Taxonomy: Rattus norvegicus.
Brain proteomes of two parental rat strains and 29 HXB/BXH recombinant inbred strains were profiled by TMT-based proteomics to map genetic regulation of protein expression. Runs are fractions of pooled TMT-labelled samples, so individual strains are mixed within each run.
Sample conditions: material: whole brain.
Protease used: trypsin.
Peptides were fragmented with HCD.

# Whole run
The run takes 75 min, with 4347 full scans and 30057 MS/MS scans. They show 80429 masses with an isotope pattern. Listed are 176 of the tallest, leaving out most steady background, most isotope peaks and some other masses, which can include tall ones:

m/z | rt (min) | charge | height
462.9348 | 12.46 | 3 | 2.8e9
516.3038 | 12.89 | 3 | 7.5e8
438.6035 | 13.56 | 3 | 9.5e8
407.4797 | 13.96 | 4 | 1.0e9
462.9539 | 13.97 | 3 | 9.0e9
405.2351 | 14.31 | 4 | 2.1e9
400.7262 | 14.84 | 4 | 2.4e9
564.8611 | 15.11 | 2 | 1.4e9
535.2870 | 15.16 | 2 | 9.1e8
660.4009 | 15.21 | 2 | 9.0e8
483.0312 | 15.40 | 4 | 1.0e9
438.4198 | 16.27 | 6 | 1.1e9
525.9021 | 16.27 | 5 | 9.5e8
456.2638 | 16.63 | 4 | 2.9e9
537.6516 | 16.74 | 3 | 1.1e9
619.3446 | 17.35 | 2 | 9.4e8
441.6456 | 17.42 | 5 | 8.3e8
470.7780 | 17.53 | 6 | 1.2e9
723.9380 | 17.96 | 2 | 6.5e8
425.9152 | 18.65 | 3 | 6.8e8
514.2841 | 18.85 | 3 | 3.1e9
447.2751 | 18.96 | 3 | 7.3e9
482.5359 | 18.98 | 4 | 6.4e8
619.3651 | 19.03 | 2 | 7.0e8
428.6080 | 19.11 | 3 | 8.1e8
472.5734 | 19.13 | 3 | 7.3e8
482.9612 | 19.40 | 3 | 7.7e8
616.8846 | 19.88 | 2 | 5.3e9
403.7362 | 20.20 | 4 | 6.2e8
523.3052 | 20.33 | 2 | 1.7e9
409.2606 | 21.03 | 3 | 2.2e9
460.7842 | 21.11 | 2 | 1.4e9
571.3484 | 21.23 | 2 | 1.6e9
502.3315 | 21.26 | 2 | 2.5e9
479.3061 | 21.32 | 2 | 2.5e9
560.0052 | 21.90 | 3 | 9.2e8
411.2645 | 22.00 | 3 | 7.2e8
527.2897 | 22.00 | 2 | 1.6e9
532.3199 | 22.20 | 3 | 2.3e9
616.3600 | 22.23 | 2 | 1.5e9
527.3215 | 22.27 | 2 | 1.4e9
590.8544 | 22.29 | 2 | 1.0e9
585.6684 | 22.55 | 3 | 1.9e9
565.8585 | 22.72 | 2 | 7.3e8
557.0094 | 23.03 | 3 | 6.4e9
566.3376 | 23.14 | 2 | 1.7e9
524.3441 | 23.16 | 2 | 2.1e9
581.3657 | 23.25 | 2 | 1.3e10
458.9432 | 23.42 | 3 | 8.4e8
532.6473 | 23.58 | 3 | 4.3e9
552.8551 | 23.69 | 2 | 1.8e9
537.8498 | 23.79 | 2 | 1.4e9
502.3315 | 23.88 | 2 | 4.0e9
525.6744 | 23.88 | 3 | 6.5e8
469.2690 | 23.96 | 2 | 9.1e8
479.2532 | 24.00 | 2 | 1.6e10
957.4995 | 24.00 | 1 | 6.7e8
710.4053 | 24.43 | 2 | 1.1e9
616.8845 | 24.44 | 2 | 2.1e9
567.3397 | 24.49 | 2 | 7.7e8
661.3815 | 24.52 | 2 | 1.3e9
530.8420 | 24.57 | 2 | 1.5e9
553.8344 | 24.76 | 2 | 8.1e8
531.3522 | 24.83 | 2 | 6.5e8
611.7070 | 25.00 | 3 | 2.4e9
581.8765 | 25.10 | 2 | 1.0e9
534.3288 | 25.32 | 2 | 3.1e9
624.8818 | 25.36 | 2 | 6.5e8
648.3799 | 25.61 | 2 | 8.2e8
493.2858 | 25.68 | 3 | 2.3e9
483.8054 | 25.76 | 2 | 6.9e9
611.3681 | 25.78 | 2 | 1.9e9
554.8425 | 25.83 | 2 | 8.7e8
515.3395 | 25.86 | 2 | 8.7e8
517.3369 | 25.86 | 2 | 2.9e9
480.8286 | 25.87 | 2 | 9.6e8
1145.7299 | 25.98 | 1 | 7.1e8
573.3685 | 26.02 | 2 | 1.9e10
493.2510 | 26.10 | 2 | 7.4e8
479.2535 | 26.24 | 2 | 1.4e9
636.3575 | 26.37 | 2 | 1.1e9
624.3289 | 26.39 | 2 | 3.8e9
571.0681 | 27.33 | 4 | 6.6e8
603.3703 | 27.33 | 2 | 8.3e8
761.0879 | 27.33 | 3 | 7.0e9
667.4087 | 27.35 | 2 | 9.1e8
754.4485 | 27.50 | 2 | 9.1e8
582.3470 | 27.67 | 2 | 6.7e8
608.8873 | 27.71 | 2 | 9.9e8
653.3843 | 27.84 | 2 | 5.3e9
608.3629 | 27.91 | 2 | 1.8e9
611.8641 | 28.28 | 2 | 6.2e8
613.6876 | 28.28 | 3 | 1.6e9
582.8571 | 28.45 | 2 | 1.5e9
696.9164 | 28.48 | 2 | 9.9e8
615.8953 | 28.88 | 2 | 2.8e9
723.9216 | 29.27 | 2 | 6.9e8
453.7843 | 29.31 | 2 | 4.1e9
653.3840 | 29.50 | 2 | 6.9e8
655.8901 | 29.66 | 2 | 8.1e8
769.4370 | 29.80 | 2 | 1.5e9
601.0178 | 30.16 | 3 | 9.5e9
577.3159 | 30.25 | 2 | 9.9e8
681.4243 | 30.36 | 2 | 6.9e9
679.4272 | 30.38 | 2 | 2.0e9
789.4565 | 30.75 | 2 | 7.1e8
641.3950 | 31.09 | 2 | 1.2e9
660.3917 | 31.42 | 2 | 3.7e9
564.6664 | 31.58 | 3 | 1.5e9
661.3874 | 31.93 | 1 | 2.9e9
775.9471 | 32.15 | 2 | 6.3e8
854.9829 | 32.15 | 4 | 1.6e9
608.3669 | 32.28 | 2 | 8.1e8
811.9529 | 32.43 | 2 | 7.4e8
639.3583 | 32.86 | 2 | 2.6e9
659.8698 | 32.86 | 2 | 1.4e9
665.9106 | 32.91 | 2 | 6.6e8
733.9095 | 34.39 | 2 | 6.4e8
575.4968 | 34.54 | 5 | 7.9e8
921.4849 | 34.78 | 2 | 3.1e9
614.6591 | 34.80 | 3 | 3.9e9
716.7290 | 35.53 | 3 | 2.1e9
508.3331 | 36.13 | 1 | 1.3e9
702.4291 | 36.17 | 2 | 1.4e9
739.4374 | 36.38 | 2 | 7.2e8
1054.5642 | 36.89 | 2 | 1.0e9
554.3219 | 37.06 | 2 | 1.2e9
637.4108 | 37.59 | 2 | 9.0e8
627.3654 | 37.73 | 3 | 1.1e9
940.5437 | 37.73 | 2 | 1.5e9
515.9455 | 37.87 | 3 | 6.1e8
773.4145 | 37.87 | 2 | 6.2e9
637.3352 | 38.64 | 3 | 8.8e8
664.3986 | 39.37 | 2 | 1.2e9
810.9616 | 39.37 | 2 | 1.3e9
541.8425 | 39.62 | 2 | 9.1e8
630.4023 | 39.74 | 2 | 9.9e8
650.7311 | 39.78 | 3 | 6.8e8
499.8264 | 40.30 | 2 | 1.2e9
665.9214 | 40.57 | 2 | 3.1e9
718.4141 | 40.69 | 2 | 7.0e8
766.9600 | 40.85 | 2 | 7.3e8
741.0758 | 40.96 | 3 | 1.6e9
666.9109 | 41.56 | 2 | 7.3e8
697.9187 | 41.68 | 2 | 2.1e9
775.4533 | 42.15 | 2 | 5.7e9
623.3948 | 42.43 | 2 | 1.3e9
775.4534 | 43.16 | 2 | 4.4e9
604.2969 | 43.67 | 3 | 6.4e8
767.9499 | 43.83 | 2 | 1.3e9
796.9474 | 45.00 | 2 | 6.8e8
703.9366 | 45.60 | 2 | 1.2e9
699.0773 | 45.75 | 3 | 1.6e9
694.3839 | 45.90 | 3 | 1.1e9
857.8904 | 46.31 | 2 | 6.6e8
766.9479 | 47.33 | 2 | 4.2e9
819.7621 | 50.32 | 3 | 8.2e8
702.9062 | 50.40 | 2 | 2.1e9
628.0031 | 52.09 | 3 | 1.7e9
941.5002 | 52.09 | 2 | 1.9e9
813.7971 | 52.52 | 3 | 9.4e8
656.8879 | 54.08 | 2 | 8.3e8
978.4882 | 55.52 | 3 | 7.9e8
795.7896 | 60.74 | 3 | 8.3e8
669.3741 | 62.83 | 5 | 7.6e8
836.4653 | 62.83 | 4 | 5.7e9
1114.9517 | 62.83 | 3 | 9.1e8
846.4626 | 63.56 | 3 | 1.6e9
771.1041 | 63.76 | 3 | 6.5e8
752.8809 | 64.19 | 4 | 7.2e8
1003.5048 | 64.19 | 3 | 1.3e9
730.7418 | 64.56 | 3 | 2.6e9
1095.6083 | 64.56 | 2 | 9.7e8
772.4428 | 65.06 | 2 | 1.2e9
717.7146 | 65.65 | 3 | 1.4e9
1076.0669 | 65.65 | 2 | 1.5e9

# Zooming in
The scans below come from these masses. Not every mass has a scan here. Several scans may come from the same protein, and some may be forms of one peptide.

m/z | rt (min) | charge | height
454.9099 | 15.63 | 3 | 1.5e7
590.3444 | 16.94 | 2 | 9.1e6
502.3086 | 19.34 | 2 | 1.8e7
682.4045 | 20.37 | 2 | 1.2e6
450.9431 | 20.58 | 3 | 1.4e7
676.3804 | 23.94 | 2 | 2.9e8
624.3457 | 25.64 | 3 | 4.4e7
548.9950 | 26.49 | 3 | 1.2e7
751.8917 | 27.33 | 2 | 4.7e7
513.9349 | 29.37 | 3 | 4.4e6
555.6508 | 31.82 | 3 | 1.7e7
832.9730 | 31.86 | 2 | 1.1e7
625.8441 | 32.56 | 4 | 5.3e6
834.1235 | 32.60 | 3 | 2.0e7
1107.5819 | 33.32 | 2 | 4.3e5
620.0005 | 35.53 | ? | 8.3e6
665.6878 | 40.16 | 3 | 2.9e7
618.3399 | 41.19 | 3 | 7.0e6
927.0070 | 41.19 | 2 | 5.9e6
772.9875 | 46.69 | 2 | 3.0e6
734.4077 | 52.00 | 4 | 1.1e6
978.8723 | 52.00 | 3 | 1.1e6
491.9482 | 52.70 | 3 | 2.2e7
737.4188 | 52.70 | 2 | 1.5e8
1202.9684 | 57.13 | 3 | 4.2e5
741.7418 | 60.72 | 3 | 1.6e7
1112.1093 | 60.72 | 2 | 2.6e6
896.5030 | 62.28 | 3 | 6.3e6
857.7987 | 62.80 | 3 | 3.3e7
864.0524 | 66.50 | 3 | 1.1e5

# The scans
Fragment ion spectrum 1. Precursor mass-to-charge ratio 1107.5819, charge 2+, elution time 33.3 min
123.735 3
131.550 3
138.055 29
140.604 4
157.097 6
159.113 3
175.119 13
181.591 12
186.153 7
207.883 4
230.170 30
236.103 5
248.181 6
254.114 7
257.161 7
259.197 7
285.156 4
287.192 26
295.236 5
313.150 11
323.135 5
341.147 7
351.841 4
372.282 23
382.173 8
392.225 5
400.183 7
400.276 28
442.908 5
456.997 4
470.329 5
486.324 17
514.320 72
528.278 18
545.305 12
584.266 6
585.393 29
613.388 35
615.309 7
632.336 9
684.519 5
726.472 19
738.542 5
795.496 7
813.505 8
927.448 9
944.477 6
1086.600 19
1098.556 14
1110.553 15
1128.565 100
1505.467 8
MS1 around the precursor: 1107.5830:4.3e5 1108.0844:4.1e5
Fragment ions:
y1 +R	175.119
y5	545.305
y6 +S	632.336
y9 +PSQ	944.477
y11 +PS	1128.565
b1 +[+229.1629]-G	287.192
b2 +L	400.276
b3 +N	514.320
b4 +V	613.388
b5 +L	726.472
b6 +S	813.505
b9 +ASD	1086.600
y2-17	257.161
y5-17	528.278
y6-17	615.309
y9-17	927.448
y11-18	1110.553
b6-18	795.496
a1	259.197
a2	372.282
a3	486.324
a4	585.393
internal-PSQ	313.150
internal-SPSQ	400.183
internal-PSPSQS	584.266
tag ion	230.170
Best candidate: [+229.1629]-GLNVLSASDPSPSQSPSSVR, 99%

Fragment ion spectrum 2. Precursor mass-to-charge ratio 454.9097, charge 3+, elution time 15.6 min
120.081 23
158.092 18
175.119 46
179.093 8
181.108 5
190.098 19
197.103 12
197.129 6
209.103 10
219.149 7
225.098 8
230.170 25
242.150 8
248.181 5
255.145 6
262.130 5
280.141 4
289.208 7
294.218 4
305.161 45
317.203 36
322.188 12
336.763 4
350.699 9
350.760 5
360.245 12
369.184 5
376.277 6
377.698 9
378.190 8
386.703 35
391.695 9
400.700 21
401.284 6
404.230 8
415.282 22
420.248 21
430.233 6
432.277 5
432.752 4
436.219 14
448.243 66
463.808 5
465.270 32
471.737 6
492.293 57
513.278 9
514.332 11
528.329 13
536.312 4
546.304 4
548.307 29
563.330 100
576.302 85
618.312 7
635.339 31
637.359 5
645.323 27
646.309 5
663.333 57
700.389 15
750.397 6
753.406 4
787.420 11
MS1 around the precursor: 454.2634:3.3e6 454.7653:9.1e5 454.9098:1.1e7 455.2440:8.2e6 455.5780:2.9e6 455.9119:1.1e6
Fragment ions:
y1 +R	175.119
y2 +F	322.188
y4 +AV	492.293
y5 +A	563.330
y6 +H	700.389
y6^2	350.699
y7 +S	787.420
b1 +[+229.1629]-S	317.203
b2 +M	448.243
b3 +Q	576.302
b4 +S	663.333
b5^2 +H	400.700
b6^2 +A	436.219
b7^2 +A	471.737
y1-17	158.092
y2-17	305.161
y3-17	404.230
y5-17	546.304
b2-18	430.233
b4-18	645.323
b4-17	646.309
b5-18^2	391.695
a1	289.208
a2	420.248
a3	548.307
a4	635.339
internal-HA-28	181.108
internal-SH-28	197.103
internal-HA	209.103
internal-SH	225.098
internal-AAV	242.150
internal-HAA	280.141
immonium F	120.081
tag ion	230.170
Best candidate: [+229.1629]-SMQSHAAVFR, 99%

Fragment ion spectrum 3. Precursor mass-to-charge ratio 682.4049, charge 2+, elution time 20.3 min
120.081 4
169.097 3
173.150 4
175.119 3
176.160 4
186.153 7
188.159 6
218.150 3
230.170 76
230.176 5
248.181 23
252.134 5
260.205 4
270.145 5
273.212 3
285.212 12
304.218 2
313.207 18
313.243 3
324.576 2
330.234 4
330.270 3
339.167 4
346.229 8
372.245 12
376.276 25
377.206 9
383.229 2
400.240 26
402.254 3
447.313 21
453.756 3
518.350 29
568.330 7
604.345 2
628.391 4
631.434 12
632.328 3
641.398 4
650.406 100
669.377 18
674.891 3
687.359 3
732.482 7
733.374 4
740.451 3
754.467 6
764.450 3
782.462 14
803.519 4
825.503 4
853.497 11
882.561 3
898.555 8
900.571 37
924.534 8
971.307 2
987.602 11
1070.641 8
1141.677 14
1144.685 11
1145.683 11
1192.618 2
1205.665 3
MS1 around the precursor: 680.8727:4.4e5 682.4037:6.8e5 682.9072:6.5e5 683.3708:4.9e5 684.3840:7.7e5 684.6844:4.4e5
Fragment ions:
y1 +K[+229.1629]	376.276
y2 +A	447.313
y3 +A	518.350
y4 +I	631.434
y5 +T	732.482
y6 +A	803.519
y7 +P	900.571
y8 +S	987.602
b1 +[+229.1629]-M[+15.9949]	377.206
b4 +SPA	632.328
b5 +T	733.374
y7-18	882.561
b2-64	400.240
b4-64	568.330
b5-64	669.377
b6-64	782.462
b7-64	853.497
b8-64	924.534
precursor-64^2	650.406
internal-PAT-18	252.134
internal-PAT	270.145
internal-PATI	383.229
tag ion	230.170
Best candidate: [+229.1629]-M[+15.9949]SPATIAAK[+229.1629], 99%

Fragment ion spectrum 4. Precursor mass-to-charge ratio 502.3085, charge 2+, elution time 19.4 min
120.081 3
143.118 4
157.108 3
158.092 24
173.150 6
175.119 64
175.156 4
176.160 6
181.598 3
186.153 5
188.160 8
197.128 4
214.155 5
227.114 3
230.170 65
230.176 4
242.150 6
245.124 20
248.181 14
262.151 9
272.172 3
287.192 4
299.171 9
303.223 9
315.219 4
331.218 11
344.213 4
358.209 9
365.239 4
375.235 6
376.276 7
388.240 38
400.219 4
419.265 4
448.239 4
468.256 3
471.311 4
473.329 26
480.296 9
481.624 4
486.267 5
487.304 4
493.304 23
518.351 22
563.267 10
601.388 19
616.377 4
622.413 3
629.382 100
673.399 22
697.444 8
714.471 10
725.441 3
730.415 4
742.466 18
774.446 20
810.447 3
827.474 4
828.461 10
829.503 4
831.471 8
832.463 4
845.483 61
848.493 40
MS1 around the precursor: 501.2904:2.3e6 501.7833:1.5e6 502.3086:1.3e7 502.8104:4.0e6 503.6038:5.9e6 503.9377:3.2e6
Fragment ions:
y1 +R	175.119
y2 +S	262.151
y3 +L	375.235
y5 +LQ	616.377
y6 +G	673.399
b1 +[+229.1629]-T	331.218
b2 +G	388.240
b4 +LQ	629.382
b5 +L	742.466
b6 +S	829.503
y1-18	157.108
y1-17	158.092
y2-17	245.124
y3-17	358.209
y4-17	486.267
b5-17	725.441
a1	303.223
a3	473.329
a4	601.388
a5	714.471
precursor-18^2	493.304
internal-LQ-28	214.155
internal-LQ	242.150
internal-GLQ	299.171
tag ion	230.170
Best candidate: [+229.1629]-TGLQLSR, 55%

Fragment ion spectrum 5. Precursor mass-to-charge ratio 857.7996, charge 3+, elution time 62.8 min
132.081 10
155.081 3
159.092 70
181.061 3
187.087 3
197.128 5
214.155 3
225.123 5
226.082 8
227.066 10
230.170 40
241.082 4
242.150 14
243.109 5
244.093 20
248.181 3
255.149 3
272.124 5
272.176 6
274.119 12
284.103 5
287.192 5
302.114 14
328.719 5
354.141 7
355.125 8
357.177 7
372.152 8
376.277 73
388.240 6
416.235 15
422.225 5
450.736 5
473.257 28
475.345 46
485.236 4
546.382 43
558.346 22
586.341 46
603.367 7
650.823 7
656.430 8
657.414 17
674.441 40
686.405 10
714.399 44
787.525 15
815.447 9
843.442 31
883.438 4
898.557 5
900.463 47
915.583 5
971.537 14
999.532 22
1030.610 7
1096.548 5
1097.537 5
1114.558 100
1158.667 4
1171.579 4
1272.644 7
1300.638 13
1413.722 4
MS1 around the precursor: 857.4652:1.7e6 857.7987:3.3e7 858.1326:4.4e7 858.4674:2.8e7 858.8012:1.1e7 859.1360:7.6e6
Fragment ions:
y1 +K[+229.1629]	376.277
y2 +V	475.345
y3 +A	546.382
y4 +Q	674.441
y5 +I	787.525
y6 +Q	915.583
y7 +D	1030.610
y8 +Q	1158.667
b1 +[+229.1629]-G	287.192
b2 +E	416.235
b3 +G	473.257
b4 +L	586.341
b5 +Q	714.399
b6 +E	843.442
b7 +G	900.463
b8 +V	999.532
b9 +D	1114.558
b10 +W	1300.638
b11 +L	1413.722
y4-18	656.430
y4-17	657.414
y6-17	898.557
b7-17	883.438
b9-18	1096.548
b9-17	1097.537
a2	388.240
a4	558.346
a5	686.405
a6	815.447
a8	971.537
a10	1272.644
internal-LQ-28	214.155
internal-LQ	242.150
internal-QD	244.093
internal-GVD	272.124
internal-DW-28	274.119
internal-DW	302.114
internal-LQD	357.177
internal-QDQ	372.152
internal-LQDQ	485.236
immonium W	159.092
tag ion	230.170
Best candidate: [+229.1629]-GEGLQEGVDWLQDQIQAVK[+229.1629], 99%

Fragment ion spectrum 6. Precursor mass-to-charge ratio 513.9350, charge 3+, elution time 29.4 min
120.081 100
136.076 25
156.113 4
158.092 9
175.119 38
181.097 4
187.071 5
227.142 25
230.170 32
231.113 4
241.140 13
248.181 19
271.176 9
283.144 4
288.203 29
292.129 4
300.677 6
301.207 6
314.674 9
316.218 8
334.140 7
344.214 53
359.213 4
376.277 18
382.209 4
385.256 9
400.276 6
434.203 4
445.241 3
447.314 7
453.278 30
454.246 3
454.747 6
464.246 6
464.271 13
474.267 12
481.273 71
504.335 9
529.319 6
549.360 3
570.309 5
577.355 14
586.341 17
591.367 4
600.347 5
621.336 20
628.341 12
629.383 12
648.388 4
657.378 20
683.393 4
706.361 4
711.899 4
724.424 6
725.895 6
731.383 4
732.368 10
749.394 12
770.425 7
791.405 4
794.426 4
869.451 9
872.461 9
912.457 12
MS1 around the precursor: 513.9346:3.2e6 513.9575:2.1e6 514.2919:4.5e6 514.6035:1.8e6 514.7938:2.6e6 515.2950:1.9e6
Fragment ions:
y1 +R	175.119
y2 +I	288.203
y4 +GE	474.267
y5 +F	621.336
y6 +Q	749.394
y7 +Y	912.457
b1 +[+229.1629]-N	344.214
b2 +H	481.273
b2^2	241.140
b3 +F	628.341
b3^2	314.674
b4 +Y	791.405
y1-17	158.092
y2-17	271.176
y6-18	731.383
y6-17	732.368
b2-17	464.246
a1	316.218
a2	453.278
a3	600.347
internal-GE	187.071
internal-YQ	292.129
internal-FGE	334.140
immonium F	120.081
immonium Y	136.076
tag ion	230.170
Best candidate: [+229.1629]-NHFYQFGEIR, 99%

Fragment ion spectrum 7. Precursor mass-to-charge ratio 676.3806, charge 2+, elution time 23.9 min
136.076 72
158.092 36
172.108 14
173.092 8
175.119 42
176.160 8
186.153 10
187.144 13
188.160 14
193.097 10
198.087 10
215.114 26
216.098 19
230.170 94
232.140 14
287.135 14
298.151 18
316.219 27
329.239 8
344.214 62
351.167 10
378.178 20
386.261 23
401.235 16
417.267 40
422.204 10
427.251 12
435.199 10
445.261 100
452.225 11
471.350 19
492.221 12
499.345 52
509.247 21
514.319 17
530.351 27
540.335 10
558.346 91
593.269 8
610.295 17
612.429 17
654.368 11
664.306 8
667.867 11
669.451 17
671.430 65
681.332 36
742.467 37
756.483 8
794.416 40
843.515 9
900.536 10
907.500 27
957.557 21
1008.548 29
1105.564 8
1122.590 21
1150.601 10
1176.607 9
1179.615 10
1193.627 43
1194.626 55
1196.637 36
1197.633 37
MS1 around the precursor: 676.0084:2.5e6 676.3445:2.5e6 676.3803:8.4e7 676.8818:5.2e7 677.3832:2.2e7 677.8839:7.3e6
Fragment ions:
y1 +R	175.119
y2 +G	232.140
y4 +GY	452.225
y5 +G	509.247
y6 +T	610.295
y7 +A	681.332
y8 +I	794.416
y9 +I	907.500
y10 +T	1008.548
b1 +[+229.1629]-N	344.214
b2 +T	445.261
b3 +I	558.346
b4 +I	671.430
b5 +A	742.467
b6 +T	843.515
b7 +G	900.536
b8 +G	957.557
y1-17	158.092
y2-17	215.114
y3-17	378.178
y4-17	435.199
y5-17	492.221
y6-17	593.269
y7-17	664.306
b2-18	427.251
b3-18	540.335
a1	316.219
a2	417.267
a3	530.351
precursor-17^2	667.867
internal-AT	173.092
internal-TGG-18	198.087
internal-TGG	216.098
internal-ATGG	287.135
immonium Y	136.076
tag ion	230.170
Best candidate: [+229.1629]-NTIIATGGYGR, 99%

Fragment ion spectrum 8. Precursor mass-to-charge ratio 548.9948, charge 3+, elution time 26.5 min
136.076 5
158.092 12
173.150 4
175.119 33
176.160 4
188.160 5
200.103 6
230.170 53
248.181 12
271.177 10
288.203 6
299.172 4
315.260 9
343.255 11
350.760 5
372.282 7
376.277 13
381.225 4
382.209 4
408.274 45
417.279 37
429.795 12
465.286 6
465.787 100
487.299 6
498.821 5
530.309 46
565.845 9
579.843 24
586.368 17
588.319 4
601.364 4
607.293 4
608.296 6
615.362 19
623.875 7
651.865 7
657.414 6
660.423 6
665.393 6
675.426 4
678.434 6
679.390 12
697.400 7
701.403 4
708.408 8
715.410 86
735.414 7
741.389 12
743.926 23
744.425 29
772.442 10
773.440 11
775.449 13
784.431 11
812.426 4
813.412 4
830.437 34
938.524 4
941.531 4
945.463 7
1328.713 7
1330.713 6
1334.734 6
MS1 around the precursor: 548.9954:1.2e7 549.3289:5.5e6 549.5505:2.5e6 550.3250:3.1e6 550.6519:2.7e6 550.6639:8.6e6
Fragment ions:
y1 +R	175.119
y2 +L	288.203
y4 +AQ	487.299
y5 +V	586.368
y6 +E	715.410
y7 +D	830.437
y8 +D	945.463
y9^2 +K[+229.1629]	651.865
b1 +[+229.1629]-L	343.255
b2^2 +K[+229.1629]	350.760
b3^2 +D	408.274
b4^2 +D	465.787
b5^2 +E	530.309
b6^2 +V	579.843
b7^2 +A	615.362
b8^2 +Q	679.390
y1-17	158.092
y2-17	271.177
y6-18	697.400
y7-18	812.426
y7-17	813.412
a1	315.260
internal-AQ	200.103
internal-VAQ	299.172
internal-K[+229.1629]DD	588.319
tag ion	230.170
Best candidate: [+229.1629]-LK[+229.1629]DDEVAQLR, 99%

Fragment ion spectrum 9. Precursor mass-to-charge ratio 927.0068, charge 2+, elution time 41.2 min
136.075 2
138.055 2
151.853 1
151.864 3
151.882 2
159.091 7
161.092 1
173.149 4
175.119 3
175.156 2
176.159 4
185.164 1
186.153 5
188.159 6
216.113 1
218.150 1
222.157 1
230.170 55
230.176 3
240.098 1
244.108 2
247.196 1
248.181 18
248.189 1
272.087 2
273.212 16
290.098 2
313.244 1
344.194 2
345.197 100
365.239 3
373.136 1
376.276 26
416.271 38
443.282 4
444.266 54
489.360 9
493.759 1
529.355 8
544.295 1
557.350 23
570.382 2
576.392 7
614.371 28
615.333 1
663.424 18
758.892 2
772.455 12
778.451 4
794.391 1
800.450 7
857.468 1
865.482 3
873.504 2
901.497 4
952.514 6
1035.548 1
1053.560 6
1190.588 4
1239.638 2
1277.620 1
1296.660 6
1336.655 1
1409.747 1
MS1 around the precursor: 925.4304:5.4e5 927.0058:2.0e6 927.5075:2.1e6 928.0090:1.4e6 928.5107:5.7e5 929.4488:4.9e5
Fragment ions:
y1 +K[+229.1629]	376.276
y2 +L	489.360
y3 +S	576.392
y4 +S	663.424
y5 +D	778.451
y6 +S	865.482
y7 +S	952.514
y8 +T	1053.560
y9 +W	1239.638
y10 +G	1296.660
y11 +I	1409.747
b1 +[+229.1629]-D	345.197
b2 +V	444.266
b3 +I	557.350
b4 +G	614.371
b5 +W	800.450
b6 +T	901.497
b9 +SSD	1190.588
b10 +S	1277.620
y8-18	1035.548
a2	416.271
a3	529.355
a5	772.455
a6	873.504
internal-GW-28	216.113
internal-GW	244.108
internal-SSD-18	272.087
internal-SSD	290.098
immonium W	159.091
tag ion	230.170
Best candidate: [+229.1629]-DVIGWTSSDSSLK[+229.1629], 99%

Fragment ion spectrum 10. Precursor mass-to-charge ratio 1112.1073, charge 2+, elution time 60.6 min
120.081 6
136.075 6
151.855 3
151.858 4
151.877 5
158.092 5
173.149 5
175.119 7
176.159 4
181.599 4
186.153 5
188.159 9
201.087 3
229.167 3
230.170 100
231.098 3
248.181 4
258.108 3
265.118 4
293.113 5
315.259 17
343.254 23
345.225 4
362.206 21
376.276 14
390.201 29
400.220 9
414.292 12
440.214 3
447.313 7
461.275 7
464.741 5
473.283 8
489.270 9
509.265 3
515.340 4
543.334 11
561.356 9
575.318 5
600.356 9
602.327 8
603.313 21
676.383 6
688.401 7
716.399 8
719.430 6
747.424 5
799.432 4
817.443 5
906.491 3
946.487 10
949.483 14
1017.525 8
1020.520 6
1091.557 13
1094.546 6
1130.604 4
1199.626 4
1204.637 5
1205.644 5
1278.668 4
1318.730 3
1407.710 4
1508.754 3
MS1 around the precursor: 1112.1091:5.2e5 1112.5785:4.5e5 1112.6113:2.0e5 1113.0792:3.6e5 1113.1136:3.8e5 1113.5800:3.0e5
Fragment ions:
y1 +K[+229.1629]	376.276
y2 +A	447.313
y3 +N	561.356
y4 +D	676.383
y6 +MV	906.491
b1 +[+229.1629]-I	343.254
b2 +A	414.292
b3 +E	543.334
b4 +G	600.356
b5 +F	747.424
b7 +SD	949.483
b8 +A	1020.520
b9 +A	1091.557
b10 +L	1204.637
a1	315.259
a3	515.340
a5	719.430
internal-AEG	258.108
immonium F	120.081
tag ion	230.170
b10+i	1205.644
Best candidate: [+229.1629]-IAEGFSDAALIMVDNAK[+229.1629], 99%

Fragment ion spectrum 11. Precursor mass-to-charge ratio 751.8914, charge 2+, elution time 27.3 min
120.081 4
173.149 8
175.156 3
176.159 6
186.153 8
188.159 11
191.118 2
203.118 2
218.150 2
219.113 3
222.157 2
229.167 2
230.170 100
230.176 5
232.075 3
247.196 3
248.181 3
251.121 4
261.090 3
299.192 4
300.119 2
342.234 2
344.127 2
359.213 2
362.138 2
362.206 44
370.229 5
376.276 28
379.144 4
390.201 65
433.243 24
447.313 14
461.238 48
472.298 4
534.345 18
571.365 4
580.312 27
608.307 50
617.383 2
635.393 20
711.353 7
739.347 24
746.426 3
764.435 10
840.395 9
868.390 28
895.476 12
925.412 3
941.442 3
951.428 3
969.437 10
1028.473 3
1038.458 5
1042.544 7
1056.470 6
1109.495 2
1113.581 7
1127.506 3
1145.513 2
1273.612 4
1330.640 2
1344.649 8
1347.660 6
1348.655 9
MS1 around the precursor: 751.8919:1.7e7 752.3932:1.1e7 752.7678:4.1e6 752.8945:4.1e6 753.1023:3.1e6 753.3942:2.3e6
Fragment ions:
y1 +K[+229.1629]	376.276
y2 +A	447.313
y3 +S	534.345
y4 +T	635.393
y5 +E	764.435
y6 +M	895.476
y7 +F	1042.544
y8 +A	1113.581
b1 +[+229.1629]-C[+57.0215]	390.201
b2 +A	461.238
b3 +F	608.307
b4 +M	739.347
b5 +E	868.390
b6 +T	969.437
b7 +S	1056.470
b8 +A	1127.506
y4-18	617.383
y5-18	746.426
b6-18	951.428
b7-18	1038.458
b8-18	1109.495
a1	362.206
a2	433.243
a3	580.312
a4	711.353
a5	840.395
a6	941.442
a7	1028.473
internal-AF-28	191.118
internal-AF	219.113
internal-ME	261.090
internal-MET-18	344.127
internal-MET	362.138
immonium F	120.081
tag ion	230.170
Best candidate: [+229.1629]-C[+57.0215]AFMETSAK[+229.1629], 99%

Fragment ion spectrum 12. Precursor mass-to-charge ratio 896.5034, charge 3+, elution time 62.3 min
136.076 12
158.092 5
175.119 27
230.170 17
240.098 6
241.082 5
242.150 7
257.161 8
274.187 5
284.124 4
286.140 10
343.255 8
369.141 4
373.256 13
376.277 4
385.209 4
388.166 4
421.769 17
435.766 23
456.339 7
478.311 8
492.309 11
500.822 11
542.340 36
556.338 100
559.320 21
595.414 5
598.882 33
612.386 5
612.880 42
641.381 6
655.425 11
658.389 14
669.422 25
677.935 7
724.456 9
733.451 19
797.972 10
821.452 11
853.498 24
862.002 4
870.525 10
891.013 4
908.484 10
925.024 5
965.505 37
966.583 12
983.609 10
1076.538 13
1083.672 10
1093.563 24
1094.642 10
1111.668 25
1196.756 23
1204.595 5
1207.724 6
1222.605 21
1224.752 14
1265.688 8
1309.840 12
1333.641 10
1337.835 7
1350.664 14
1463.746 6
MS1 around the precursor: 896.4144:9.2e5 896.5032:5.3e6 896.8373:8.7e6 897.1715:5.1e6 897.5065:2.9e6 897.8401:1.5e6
Fragment ions:
y1 +R	175.119
y2 +V	274.187
y3 +V	373.256
y5 +GE	559.320
y6 +V	658.389
y7 +Y	821.452
y8 +S	908.484
y9 +G	965.505
y10 +Q	1093.563
y11 +E	1222.605
y12 +Q	1350.664
y13 +L	1463.746
b1 +[+229.1629]-L	343.255
b2 +L	456.339
b5 +REE	870.525
b5^2	435.766
b6 +L	983.609
b6^2	492.309
b7 +Q	1111.668
b7^2	556.338
b8 +L	1224.752
b8^2	612.880
b9 +L	1337.835
b9^2	669.422
b10^2 +Q	733.451
b11^2 +E	797.972
b12^2 +Q	862.002
y1-17	158.092
y2-17	257.161
y10-17	1076.538
y11-18	1204.595
y12-17	1333.641
b3-17	595.414
b4-17	724.456
b5-17	853.498
b6-17	966.583
b7-17	1094.642
b8-17	1207.724
b14-18^2	925.024
a7	1083.672
a8	1196.756
a9	1309.840
internal-LQ	242.150
internal-VGE	286.140
internal-VGEV	385.209
immonium Y	136.076
tag ion	230.170
Best candidate: [+229.1629]-LLREELQLLQEQGSYVGEVVR, 99%

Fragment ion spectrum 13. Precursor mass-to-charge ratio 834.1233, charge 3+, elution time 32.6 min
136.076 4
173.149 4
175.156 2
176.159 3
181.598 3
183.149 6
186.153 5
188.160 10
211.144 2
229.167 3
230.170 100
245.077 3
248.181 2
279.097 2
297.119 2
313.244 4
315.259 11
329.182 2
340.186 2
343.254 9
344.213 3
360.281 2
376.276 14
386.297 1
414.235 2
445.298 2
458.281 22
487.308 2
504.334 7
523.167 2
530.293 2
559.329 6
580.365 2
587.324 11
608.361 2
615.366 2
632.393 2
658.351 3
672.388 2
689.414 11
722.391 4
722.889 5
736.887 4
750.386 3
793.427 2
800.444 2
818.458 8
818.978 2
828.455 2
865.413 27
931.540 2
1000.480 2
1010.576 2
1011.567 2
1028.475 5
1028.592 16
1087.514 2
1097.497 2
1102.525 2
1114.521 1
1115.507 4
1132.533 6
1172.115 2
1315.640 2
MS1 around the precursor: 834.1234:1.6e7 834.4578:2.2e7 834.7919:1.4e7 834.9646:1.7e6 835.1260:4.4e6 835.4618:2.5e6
Fragment ions:
y1 +K[+229.1629]	376.276
y2 +Q	504.334
y3 +Q	632.393
y4 +G	689.414
y5 +E	818.458
y6 +I	931.540
y7 +P	1028.592
b1 +[+229.1629]-I	343.254
b2 +D	458.281
b3 +E	587.324
b4 +Y	750.386
b5 +D	865.413
b6 +Y	1028.475
b7 +S	1115.507
b8^2 +K[+229.1629]	736.887
y2-17	487.308
y3-17	615.366
y4-17	672.388
y5-18	800.444
y7-18	1010.576
y7-17	1011.567
b7-18	1097.497
a1	315.259
a3	559.329
a4	722.391
a6	1000.480
a7	1087.514
precursor-17^3	828.455
internal-PI-28	183.149
internal-PI	211.144
internal-DE	245.077
internal-YD	279.097
internal-PIE	340.186
internal-SK[+229.1629]	445.298
internal-DEYD	523.167
internal-YSK[+229.1629]	608.361
immonium Y	136.076
tag ion	230.170
Best candidate: [+229.1629]-IDEYDYSK[+229.1629]PIEGQQK[+229.1629], 99%

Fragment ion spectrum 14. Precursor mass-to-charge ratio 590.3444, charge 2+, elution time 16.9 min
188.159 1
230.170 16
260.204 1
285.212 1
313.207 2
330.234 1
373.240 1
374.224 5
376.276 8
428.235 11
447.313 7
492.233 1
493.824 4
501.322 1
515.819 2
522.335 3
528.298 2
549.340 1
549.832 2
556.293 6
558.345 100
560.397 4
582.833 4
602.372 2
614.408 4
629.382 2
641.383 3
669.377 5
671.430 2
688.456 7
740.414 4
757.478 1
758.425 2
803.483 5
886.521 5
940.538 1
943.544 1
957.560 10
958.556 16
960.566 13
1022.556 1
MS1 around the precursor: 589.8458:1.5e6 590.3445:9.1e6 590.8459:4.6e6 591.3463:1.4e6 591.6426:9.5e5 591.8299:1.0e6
Fragment ions:
y1 +K[+229.1629]	376.276
y2 +A	447.313
y3 +L	560.397
y5 +GA	688.456
y6 +D	803.483
b2 +[+229.1629]-M[+15.9949]D	492.233
y4-17	614.408
y5-17	671.430
b2-64	428.235
b4-64	556.293
b5-64	669.377
b6-64	740.414
precursor-64^2	558.345
tag ion	230.170
Best candidate: [+229.1629]-M[+15.9949]DGALAK[+229.1629], 90%

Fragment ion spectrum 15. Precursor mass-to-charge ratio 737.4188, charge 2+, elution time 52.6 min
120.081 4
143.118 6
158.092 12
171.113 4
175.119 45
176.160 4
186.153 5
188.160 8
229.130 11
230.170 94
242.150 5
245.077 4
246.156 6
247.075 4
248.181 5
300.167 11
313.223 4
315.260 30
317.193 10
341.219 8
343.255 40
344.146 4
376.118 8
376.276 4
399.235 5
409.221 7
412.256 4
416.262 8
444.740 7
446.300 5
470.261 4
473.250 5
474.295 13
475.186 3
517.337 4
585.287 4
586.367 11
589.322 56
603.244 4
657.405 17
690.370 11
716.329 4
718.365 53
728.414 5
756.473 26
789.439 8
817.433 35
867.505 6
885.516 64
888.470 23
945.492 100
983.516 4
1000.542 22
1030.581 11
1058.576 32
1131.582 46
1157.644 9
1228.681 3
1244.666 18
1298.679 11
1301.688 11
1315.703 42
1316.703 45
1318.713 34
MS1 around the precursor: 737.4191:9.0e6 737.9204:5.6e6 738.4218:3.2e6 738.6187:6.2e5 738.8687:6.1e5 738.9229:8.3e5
Fragment ions:
y1 +R	175.119
y2 +A	246.156
y3 +A	317.193
y4 +V	416.262
y6 +GI	586.367
y7 +A	657.405
y8 +V	756.473
y9 +E	885.516
y10 +D	1000.542
y11 +M	1131.582
b1 +[+229.1629]-L	343.255
b2 +M	474.295
b3 +D	589.322
b4 +E	718.365
b5 +V	817.433
b6 +A	888.470
b7 +G	945.492
b8 +I	1058.576
b9 +V	1157.644
b10 +A	1228.681
y1-17	158.092
y2-17	229.130
y3-17	300.167
y4-17	399.235
y9-18	867.505
y10-17	983.516
a1	315.260
a2	446.300
a4	690.370
a5	789.439
a8	1030.581
precursor-18^2	728.414
internal-VA-28	143.118
internal-VA	171.113
internal-AGI	242.150
internal-DE	245.077
internal-MD	247.075
internal-VAGI	341.219
internal-DEV	344.146
internal-MDE	376.118
internal-MDEV	475.186
tag ion	230.170
Best candidate: [+229.1629]-LMDEVAGIVAAR, 99%

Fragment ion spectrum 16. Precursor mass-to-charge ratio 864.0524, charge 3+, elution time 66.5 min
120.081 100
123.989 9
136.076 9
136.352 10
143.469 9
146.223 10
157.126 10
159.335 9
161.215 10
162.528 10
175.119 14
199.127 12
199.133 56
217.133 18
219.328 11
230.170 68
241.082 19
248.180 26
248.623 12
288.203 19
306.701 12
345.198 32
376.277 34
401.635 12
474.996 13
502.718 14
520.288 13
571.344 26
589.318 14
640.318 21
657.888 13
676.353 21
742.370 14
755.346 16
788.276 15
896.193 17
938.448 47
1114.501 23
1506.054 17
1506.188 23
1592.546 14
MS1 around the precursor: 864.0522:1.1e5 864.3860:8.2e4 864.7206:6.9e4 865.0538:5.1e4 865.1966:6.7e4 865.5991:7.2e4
Fragment ions:
y1 +R	175.119
y5	640.318
y6 +D	755.346
y9 +PFD	1114.501
b1 +[+229.1629]-D	345.198
b3 +PF	589.318
b4 +S	676.353
b6 +FD	938.448
immonium F	120.081
tag ion	230.170
Best candidate: [+229.1629]-DPFSFDFFEDPFDDFFGNR, 90%

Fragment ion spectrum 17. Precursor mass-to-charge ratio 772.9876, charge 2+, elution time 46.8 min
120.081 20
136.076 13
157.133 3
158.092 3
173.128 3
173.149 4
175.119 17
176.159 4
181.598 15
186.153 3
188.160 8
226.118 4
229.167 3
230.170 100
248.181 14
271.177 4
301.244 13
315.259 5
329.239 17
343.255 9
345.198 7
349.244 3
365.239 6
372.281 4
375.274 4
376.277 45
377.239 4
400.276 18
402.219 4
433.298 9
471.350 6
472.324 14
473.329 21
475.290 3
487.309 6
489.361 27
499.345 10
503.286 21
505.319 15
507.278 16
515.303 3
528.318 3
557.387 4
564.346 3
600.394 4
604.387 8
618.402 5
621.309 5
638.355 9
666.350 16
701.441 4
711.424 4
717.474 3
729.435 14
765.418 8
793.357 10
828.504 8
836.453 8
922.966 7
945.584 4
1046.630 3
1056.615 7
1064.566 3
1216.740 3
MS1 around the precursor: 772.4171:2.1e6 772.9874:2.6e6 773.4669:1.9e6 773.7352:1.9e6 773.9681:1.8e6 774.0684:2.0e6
Fragment ions:
y1 +K[+229.1629]	376.277
y2 +L	489.361
y3 +D	604.387
y4 +I	717.474
y6 +EV	945.584
y7 +T	1046.630
y9 +AV	1216.740
b1 +[+229.1629]-V	329.239
b2 +A	400.276
b3 +V	499.345
b4 +T	600.394
b5 +E	729.435
b6 +V	828.504
b8 +ID	1056.615
y7-17^2	515.303
y8-18^2	564.346
b5-18	711.424
a1	301.244
a2	372.281
a3	471.350
a5	701.441
tag ion	230.170
Best candidate: [+229.1629]-VAVTEVIDLK[+229.1629], 99%

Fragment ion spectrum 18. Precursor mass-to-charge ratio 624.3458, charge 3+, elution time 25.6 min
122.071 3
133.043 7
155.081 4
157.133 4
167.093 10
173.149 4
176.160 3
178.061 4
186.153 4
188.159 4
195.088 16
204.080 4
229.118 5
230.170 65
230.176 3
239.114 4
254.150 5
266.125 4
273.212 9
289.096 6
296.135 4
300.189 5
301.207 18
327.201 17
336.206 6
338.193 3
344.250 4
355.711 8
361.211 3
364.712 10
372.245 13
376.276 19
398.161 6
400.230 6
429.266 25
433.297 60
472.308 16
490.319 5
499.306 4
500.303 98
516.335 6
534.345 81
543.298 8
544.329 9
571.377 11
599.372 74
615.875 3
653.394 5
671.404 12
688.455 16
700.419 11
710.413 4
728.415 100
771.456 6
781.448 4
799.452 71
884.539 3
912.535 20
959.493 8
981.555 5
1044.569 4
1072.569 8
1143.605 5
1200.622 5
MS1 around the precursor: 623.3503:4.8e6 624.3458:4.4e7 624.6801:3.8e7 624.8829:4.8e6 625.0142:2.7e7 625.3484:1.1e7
Fragment ions:
y1 +K[+229.1629]	376.276
y2 +G	433.297
y3 +T	534.345
y4 +H	671.404
y4^2	336.206
y7 +C[+57.0215]AG	959.493
b1 +[+229.1629]-A	301.207
b2 +A	372.245
b3 +G	429.266
b4 +A	500.303
b5 +V	599.372
b6 +E	728.415
b7 +A	799.452
b8 +L	912.535
b9 +C[+57.0215]	1072.569
b10 +A	1143.605
b11 +G	1200.622
y3-18	516.335
y4-18	653.394
y4-18^2	327.201
y5-18^2	355.711
b7-18	781.448
a1	273.212
a2	344.250
a4	472.308
a5	571.377
a6	700.419
a7	771.456
a8	884.539
a9	1044.569
internal-GH-28	167.093
internal-GH	195.088
internal-VE	229.118
internal-HT	239.114
internal-AGH	266.125
internal-C[+57.0215]AG	289.096
internal-GHT	296.135
immonium C(cam)	133.043
tag ion	230.170
Best candidate: [+229.1629]-AAGAVEALC[+57.0215]AGHTGK[+229.1629], 99%

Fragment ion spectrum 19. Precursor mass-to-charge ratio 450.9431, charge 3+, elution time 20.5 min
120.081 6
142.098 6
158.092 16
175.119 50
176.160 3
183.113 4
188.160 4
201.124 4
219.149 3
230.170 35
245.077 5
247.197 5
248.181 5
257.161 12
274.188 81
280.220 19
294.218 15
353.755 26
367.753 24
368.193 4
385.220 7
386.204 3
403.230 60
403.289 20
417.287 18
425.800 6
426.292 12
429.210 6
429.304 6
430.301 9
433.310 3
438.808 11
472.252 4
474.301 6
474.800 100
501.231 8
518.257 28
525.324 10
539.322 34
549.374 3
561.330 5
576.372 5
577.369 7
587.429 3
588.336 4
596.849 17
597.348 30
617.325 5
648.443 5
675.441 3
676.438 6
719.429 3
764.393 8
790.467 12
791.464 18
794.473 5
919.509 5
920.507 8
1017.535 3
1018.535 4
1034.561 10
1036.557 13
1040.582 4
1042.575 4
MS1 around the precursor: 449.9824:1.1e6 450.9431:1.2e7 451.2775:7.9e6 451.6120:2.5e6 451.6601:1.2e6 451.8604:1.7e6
Fragment ions: no ion series assigned
Best candidate: none found

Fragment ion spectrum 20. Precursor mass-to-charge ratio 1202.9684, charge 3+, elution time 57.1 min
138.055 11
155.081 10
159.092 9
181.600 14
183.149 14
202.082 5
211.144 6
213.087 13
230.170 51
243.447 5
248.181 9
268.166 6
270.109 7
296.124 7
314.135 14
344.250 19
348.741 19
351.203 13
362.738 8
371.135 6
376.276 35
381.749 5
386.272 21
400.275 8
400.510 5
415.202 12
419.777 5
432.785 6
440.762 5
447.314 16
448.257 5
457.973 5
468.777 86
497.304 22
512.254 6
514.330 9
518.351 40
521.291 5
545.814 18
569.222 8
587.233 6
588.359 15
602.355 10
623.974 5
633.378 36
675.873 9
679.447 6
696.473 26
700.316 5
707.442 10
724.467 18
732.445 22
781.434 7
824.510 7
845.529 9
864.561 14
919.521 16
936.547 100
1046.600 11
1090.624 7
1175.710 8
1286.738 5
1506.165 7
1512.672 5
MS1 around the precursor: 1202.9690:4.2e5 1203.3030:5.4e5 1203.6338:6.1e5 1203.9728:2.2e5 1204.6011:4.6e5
Fragment ions:
y1 +K[+229.1629]	376.276
y2 +A	447.314
y3 +A	518.351
y4 +D	633.378
y5 +V	732.445
y6 +L	845.529
y8 +SN	1046.600
b1 +[+229.1629]-R	386.272
b2 +Q	514.330
b4 +PI	724.467
b4^2	362.738
b6 +PD	936.547
b6^2	468.777
b8 +PG	1090.624
b8^2	545.814
b9^2 +L	602.355
b10^2 +M[+15.9949]	675.873
b2-17	497.304
b4-17	707.442
b6-17	919.521
b10-64	1286.738
a4	696.473
internal-PG	155.081
internal-PI-28	183.149
internal-SN	202.082
internal-PI	211.144
internal-PD	213.087
internal-PGL	268.166
internal-DPG	270.109
internal-PDT-18	296.124
internal-PDT	314.135
internal-PGLM[+15.9949]	415.202
internal-PGLM[+15.9949]P	512.254
internal-PDTASD	587.233
immonium W	159.092
tag ion	230.170
Best candidate: [+229.1629]-RQPIPDPGLM[+15.9949]PLPDTASDLDWSNLVDAAK[+229.1629], 99%

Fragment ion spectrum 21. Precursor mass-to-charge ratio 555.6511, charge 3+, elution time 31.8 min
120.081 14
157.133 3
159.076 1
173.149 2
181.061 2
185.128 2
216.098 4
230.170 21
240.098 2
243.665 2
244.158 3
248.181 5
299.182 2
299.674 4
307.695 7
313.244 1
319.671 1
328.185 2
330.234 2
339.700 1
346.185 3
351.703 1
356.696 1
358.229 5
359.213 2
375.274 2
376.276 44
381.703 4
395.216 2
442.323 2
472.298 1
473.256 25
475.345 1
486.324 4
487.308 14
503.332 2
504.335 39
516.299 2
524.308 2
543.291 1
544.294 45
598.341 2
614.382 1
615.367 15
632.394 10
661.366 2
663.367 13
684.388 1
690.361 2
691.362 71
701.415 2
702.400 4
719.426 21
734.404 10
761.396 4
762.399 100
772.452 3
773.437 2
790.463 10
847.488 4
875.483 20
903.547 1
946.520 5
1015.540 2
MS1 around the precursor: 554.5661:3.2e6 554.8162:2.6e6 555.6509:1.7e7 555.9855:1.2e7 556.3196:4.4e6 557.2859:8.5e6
Fragment ions:
y1 +K[+229.1629]	376.276
y2 +Q	504.335
y3 +Q	632.394
y4 +S	719.426
y5 +A	790.463
y6 +L	903.547
b1 +[+229.1629]-Q	358.229
b2 +D	473.256
b3 +A	544.294
b4 +F	691.362
b5 +A	762.399
b6 +L	875.483
b7 +A	946.520
y2-18	486.324
y2-17	487.308
y2-17^2	244.158
y3-18	614.382
y3-17	615.367
y4-18	701.415
y4-17	702.400
y4-17^2	351.703
y5-18	772.452
y5-17	773.437
b8-18	1015.540
a1	330.234
a3	516.299
a4	663.367
a5	734.404
a6	847.488
internal-AL-28	157.133
internal-AS	159.076
internal-AL	185.128
internal-SQ	216.098
immonium F	120.081
tag ion	230.170
Best candidate: [+229.1629]-QDAFALASQQK[+229.1629], 99%

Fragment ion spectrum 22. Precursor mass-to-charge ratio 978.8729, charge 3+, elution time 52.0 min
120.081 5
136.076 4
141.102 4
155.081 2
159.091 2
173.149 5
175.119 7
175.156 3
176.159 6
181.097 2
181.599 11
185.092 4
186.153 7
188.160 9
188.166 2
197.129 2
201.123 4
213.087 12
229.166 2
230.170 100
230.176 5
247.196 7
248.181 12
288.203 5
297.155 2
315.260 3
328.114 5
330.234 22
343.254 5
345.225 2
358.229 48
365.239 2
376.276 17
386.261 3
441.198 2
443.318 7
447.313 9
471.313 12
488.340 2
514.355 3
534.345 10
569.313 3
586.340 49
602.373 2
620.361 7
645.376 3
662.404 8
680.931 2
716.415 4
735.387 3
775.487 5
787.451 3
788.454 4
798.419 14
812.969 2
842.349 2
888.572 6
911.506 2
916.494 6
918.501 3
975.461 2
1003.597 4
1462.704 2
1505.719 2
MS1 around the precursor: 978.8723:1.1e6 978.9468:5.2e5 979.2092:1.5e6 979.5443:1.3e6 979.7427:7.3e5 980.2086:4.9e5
Fragment ions:
y1 +K[+229.1629]	376.276
y2 +A	447.313
y3 +S	534.345
y4 +Q	662.404
y5 +L	775.487
y6 +L	888.572
y7 +D	1003.597
y8^2 +K[+229.1629]	680.931
b1 +[+229.1629]-Q	358.229
b2 +I	471.313
b3 +D	586.340
b5 +PD	798.419
b6 +L	911.506
y4-17	645.376
b3-17	569.313
a1	330.234
a2	443.318
internal-DP-28	185.092
internal-DP	213.087
internal-DPD	328.114
internal-IDPD	441.198
internal-DFK[+229.1629]	620.361
internal-DFK[+229.1629]D	735.387
immonium F	120.081
tag ion	230.170
Best candidate: [+229.1629]-QIDPDLGSQEDFK[+229.1629]DLLQSAK[+229.1629], 99%

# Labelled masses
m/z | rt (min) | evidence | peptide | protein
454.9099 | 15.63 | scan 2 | [+229.1629]-SMQSHAAVFR | Sdha
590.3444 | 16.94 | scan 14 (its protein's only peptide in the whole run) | [+229.1629]-M[+15.9949]DGALAK[+229.1629] | RCG60691 (A6JJM0) (rests on one peptide)
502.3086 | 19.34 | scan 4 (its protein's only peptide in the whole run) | [+229.1629]-TGLQLSR (uncertain) | Acad11, if the peptide is right (rests on one peptide)
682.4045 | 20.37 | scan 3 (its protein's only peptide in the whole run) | [+229.1629]-M[+15.9949]SPATIAAK[+229.1629] | Mtss2 (rests on one peptide)
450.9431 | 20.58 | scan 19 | unknown | -
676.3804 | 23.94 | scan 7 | [+229.1629]-NTIIATGGYGR | Sdha
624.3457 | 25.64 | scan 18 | [+229.1629]-AAGAVEALC[+57.0215]AGHTGK[+229.1629] | Ppp6r2
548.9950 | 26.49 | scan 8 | [+229.1629]-LK[+229.1629]DDEVAQLR | Ldhb
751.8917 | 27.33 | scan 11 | [+229.1629]-C[+57.0215]AFMETSAK[+229.1629] | Diras1
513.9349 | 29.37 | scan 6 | [+229.1629]-NHFYQFGEIR | Rbm22
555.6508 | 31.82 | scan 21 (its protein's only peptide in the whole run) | [+229.1629]-QDAFALASQQK[+229.1629] | Acaa1a (or a close relative) (rests on one peptide)
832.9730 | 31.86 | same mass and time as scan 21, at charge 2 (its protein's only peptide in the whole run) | [+229.1629]-QDAFALASQQK[+229.1629] | Acaa1a (or a close relative) (rests on one peptide)
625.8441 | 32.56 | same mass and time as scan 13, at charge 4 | [+229.1629]-IDEYDYSK[+229.1629]PIEGQQK[+229.1629] | Sdha
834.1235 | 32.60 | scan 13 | [+229.1629]-IDEYDYSK[+229.1629]PIEGQQK[+229.1629] | Sdha
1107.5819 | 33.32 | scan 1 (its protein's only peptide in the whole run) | [+229.1629]-GLNVLSASDPSPSQSPSSVR | Plekha5 (rests on one peptide)
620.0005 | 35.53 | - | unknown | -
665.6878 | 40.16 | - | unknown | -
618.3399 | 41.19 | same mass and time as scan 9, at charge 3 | [+229.1629]-DVIGWTSSDSSLK[+229.1629] | Sipa1l1
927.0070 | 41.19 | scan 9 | [+229.1629]-DVIGWTSSDSSLK[+229.1629] | Sipa1l1
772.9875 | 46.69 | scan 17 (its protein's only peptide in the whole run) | [+229.1629]-VAVTEVIDLK[+229.1629] | Bicd1 (rests on one peptide)
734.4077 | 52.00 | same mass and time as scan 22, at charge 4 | [+229.1629]-QIDPDLGSQEDFK[+229.1629]DLLQSAK[+229.1629] | Slc3a2
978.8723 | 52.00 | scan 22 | [+229.1629]-QIDPDLGSQEDFK[+229.1629]DLLQSAK[+229.1629] | Slc3a2
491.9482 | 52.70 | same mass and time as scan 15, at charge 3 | [+229.1629]-LMDEVAGIVAAR | Acot7 (or a close relative)
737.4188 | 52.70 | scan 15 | [+229.1629]-LMDEVAGIVAAR | Acot7 (or a close relative)
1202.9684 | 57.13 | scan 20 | [+229.1629]-RQPIPDPGLM[+15.9949]PLPDTASDLDWSNLVDAAK[+229.1629] | Sipa1l1
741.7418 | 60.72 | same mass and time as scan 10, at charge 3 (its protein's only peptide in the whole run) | [+229.1629]-IAEGFSDAALIMVDNAK[+229.1629] | Emc8 (rests on one peptide)
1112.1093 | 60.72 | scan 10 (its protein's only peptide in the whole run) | [+229.1629]-IAEGFSDAALIMVDNAK[+229.1629] | Emc8 (rests on one peptide)
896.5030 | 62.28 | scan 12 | [+229.1629]-LLREELQLLQEQGSYVGEVVR | Psmc5
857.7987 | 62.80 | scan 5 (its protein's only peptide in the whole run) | [+229.1629]-GEGLQEGVDWLQDQIQAVK[+229.1629] | Arl6 (rests on one peptide)
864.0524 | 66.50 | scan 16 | [+229.1629]-DPFSFDFFEDPFDDFFGNR | Dnajb6

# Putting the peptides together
- Scans 2, 7 and 13: 3 peptides of Succinate dehydrogenase [ubiquinone] flavoprotein subunit, mitochondrial (Sdha, Q920L2). These scans cover residues 243-253, 510-519 and 593-607 of its 656 residues.
- Scans 9 and 20: 2 peptides of Signal-induced proliferation-associated 1-like protein 1 (Sipa1l1, O35412). These scans cover residues 942-954 and 1677-1705 of its 1822 residues.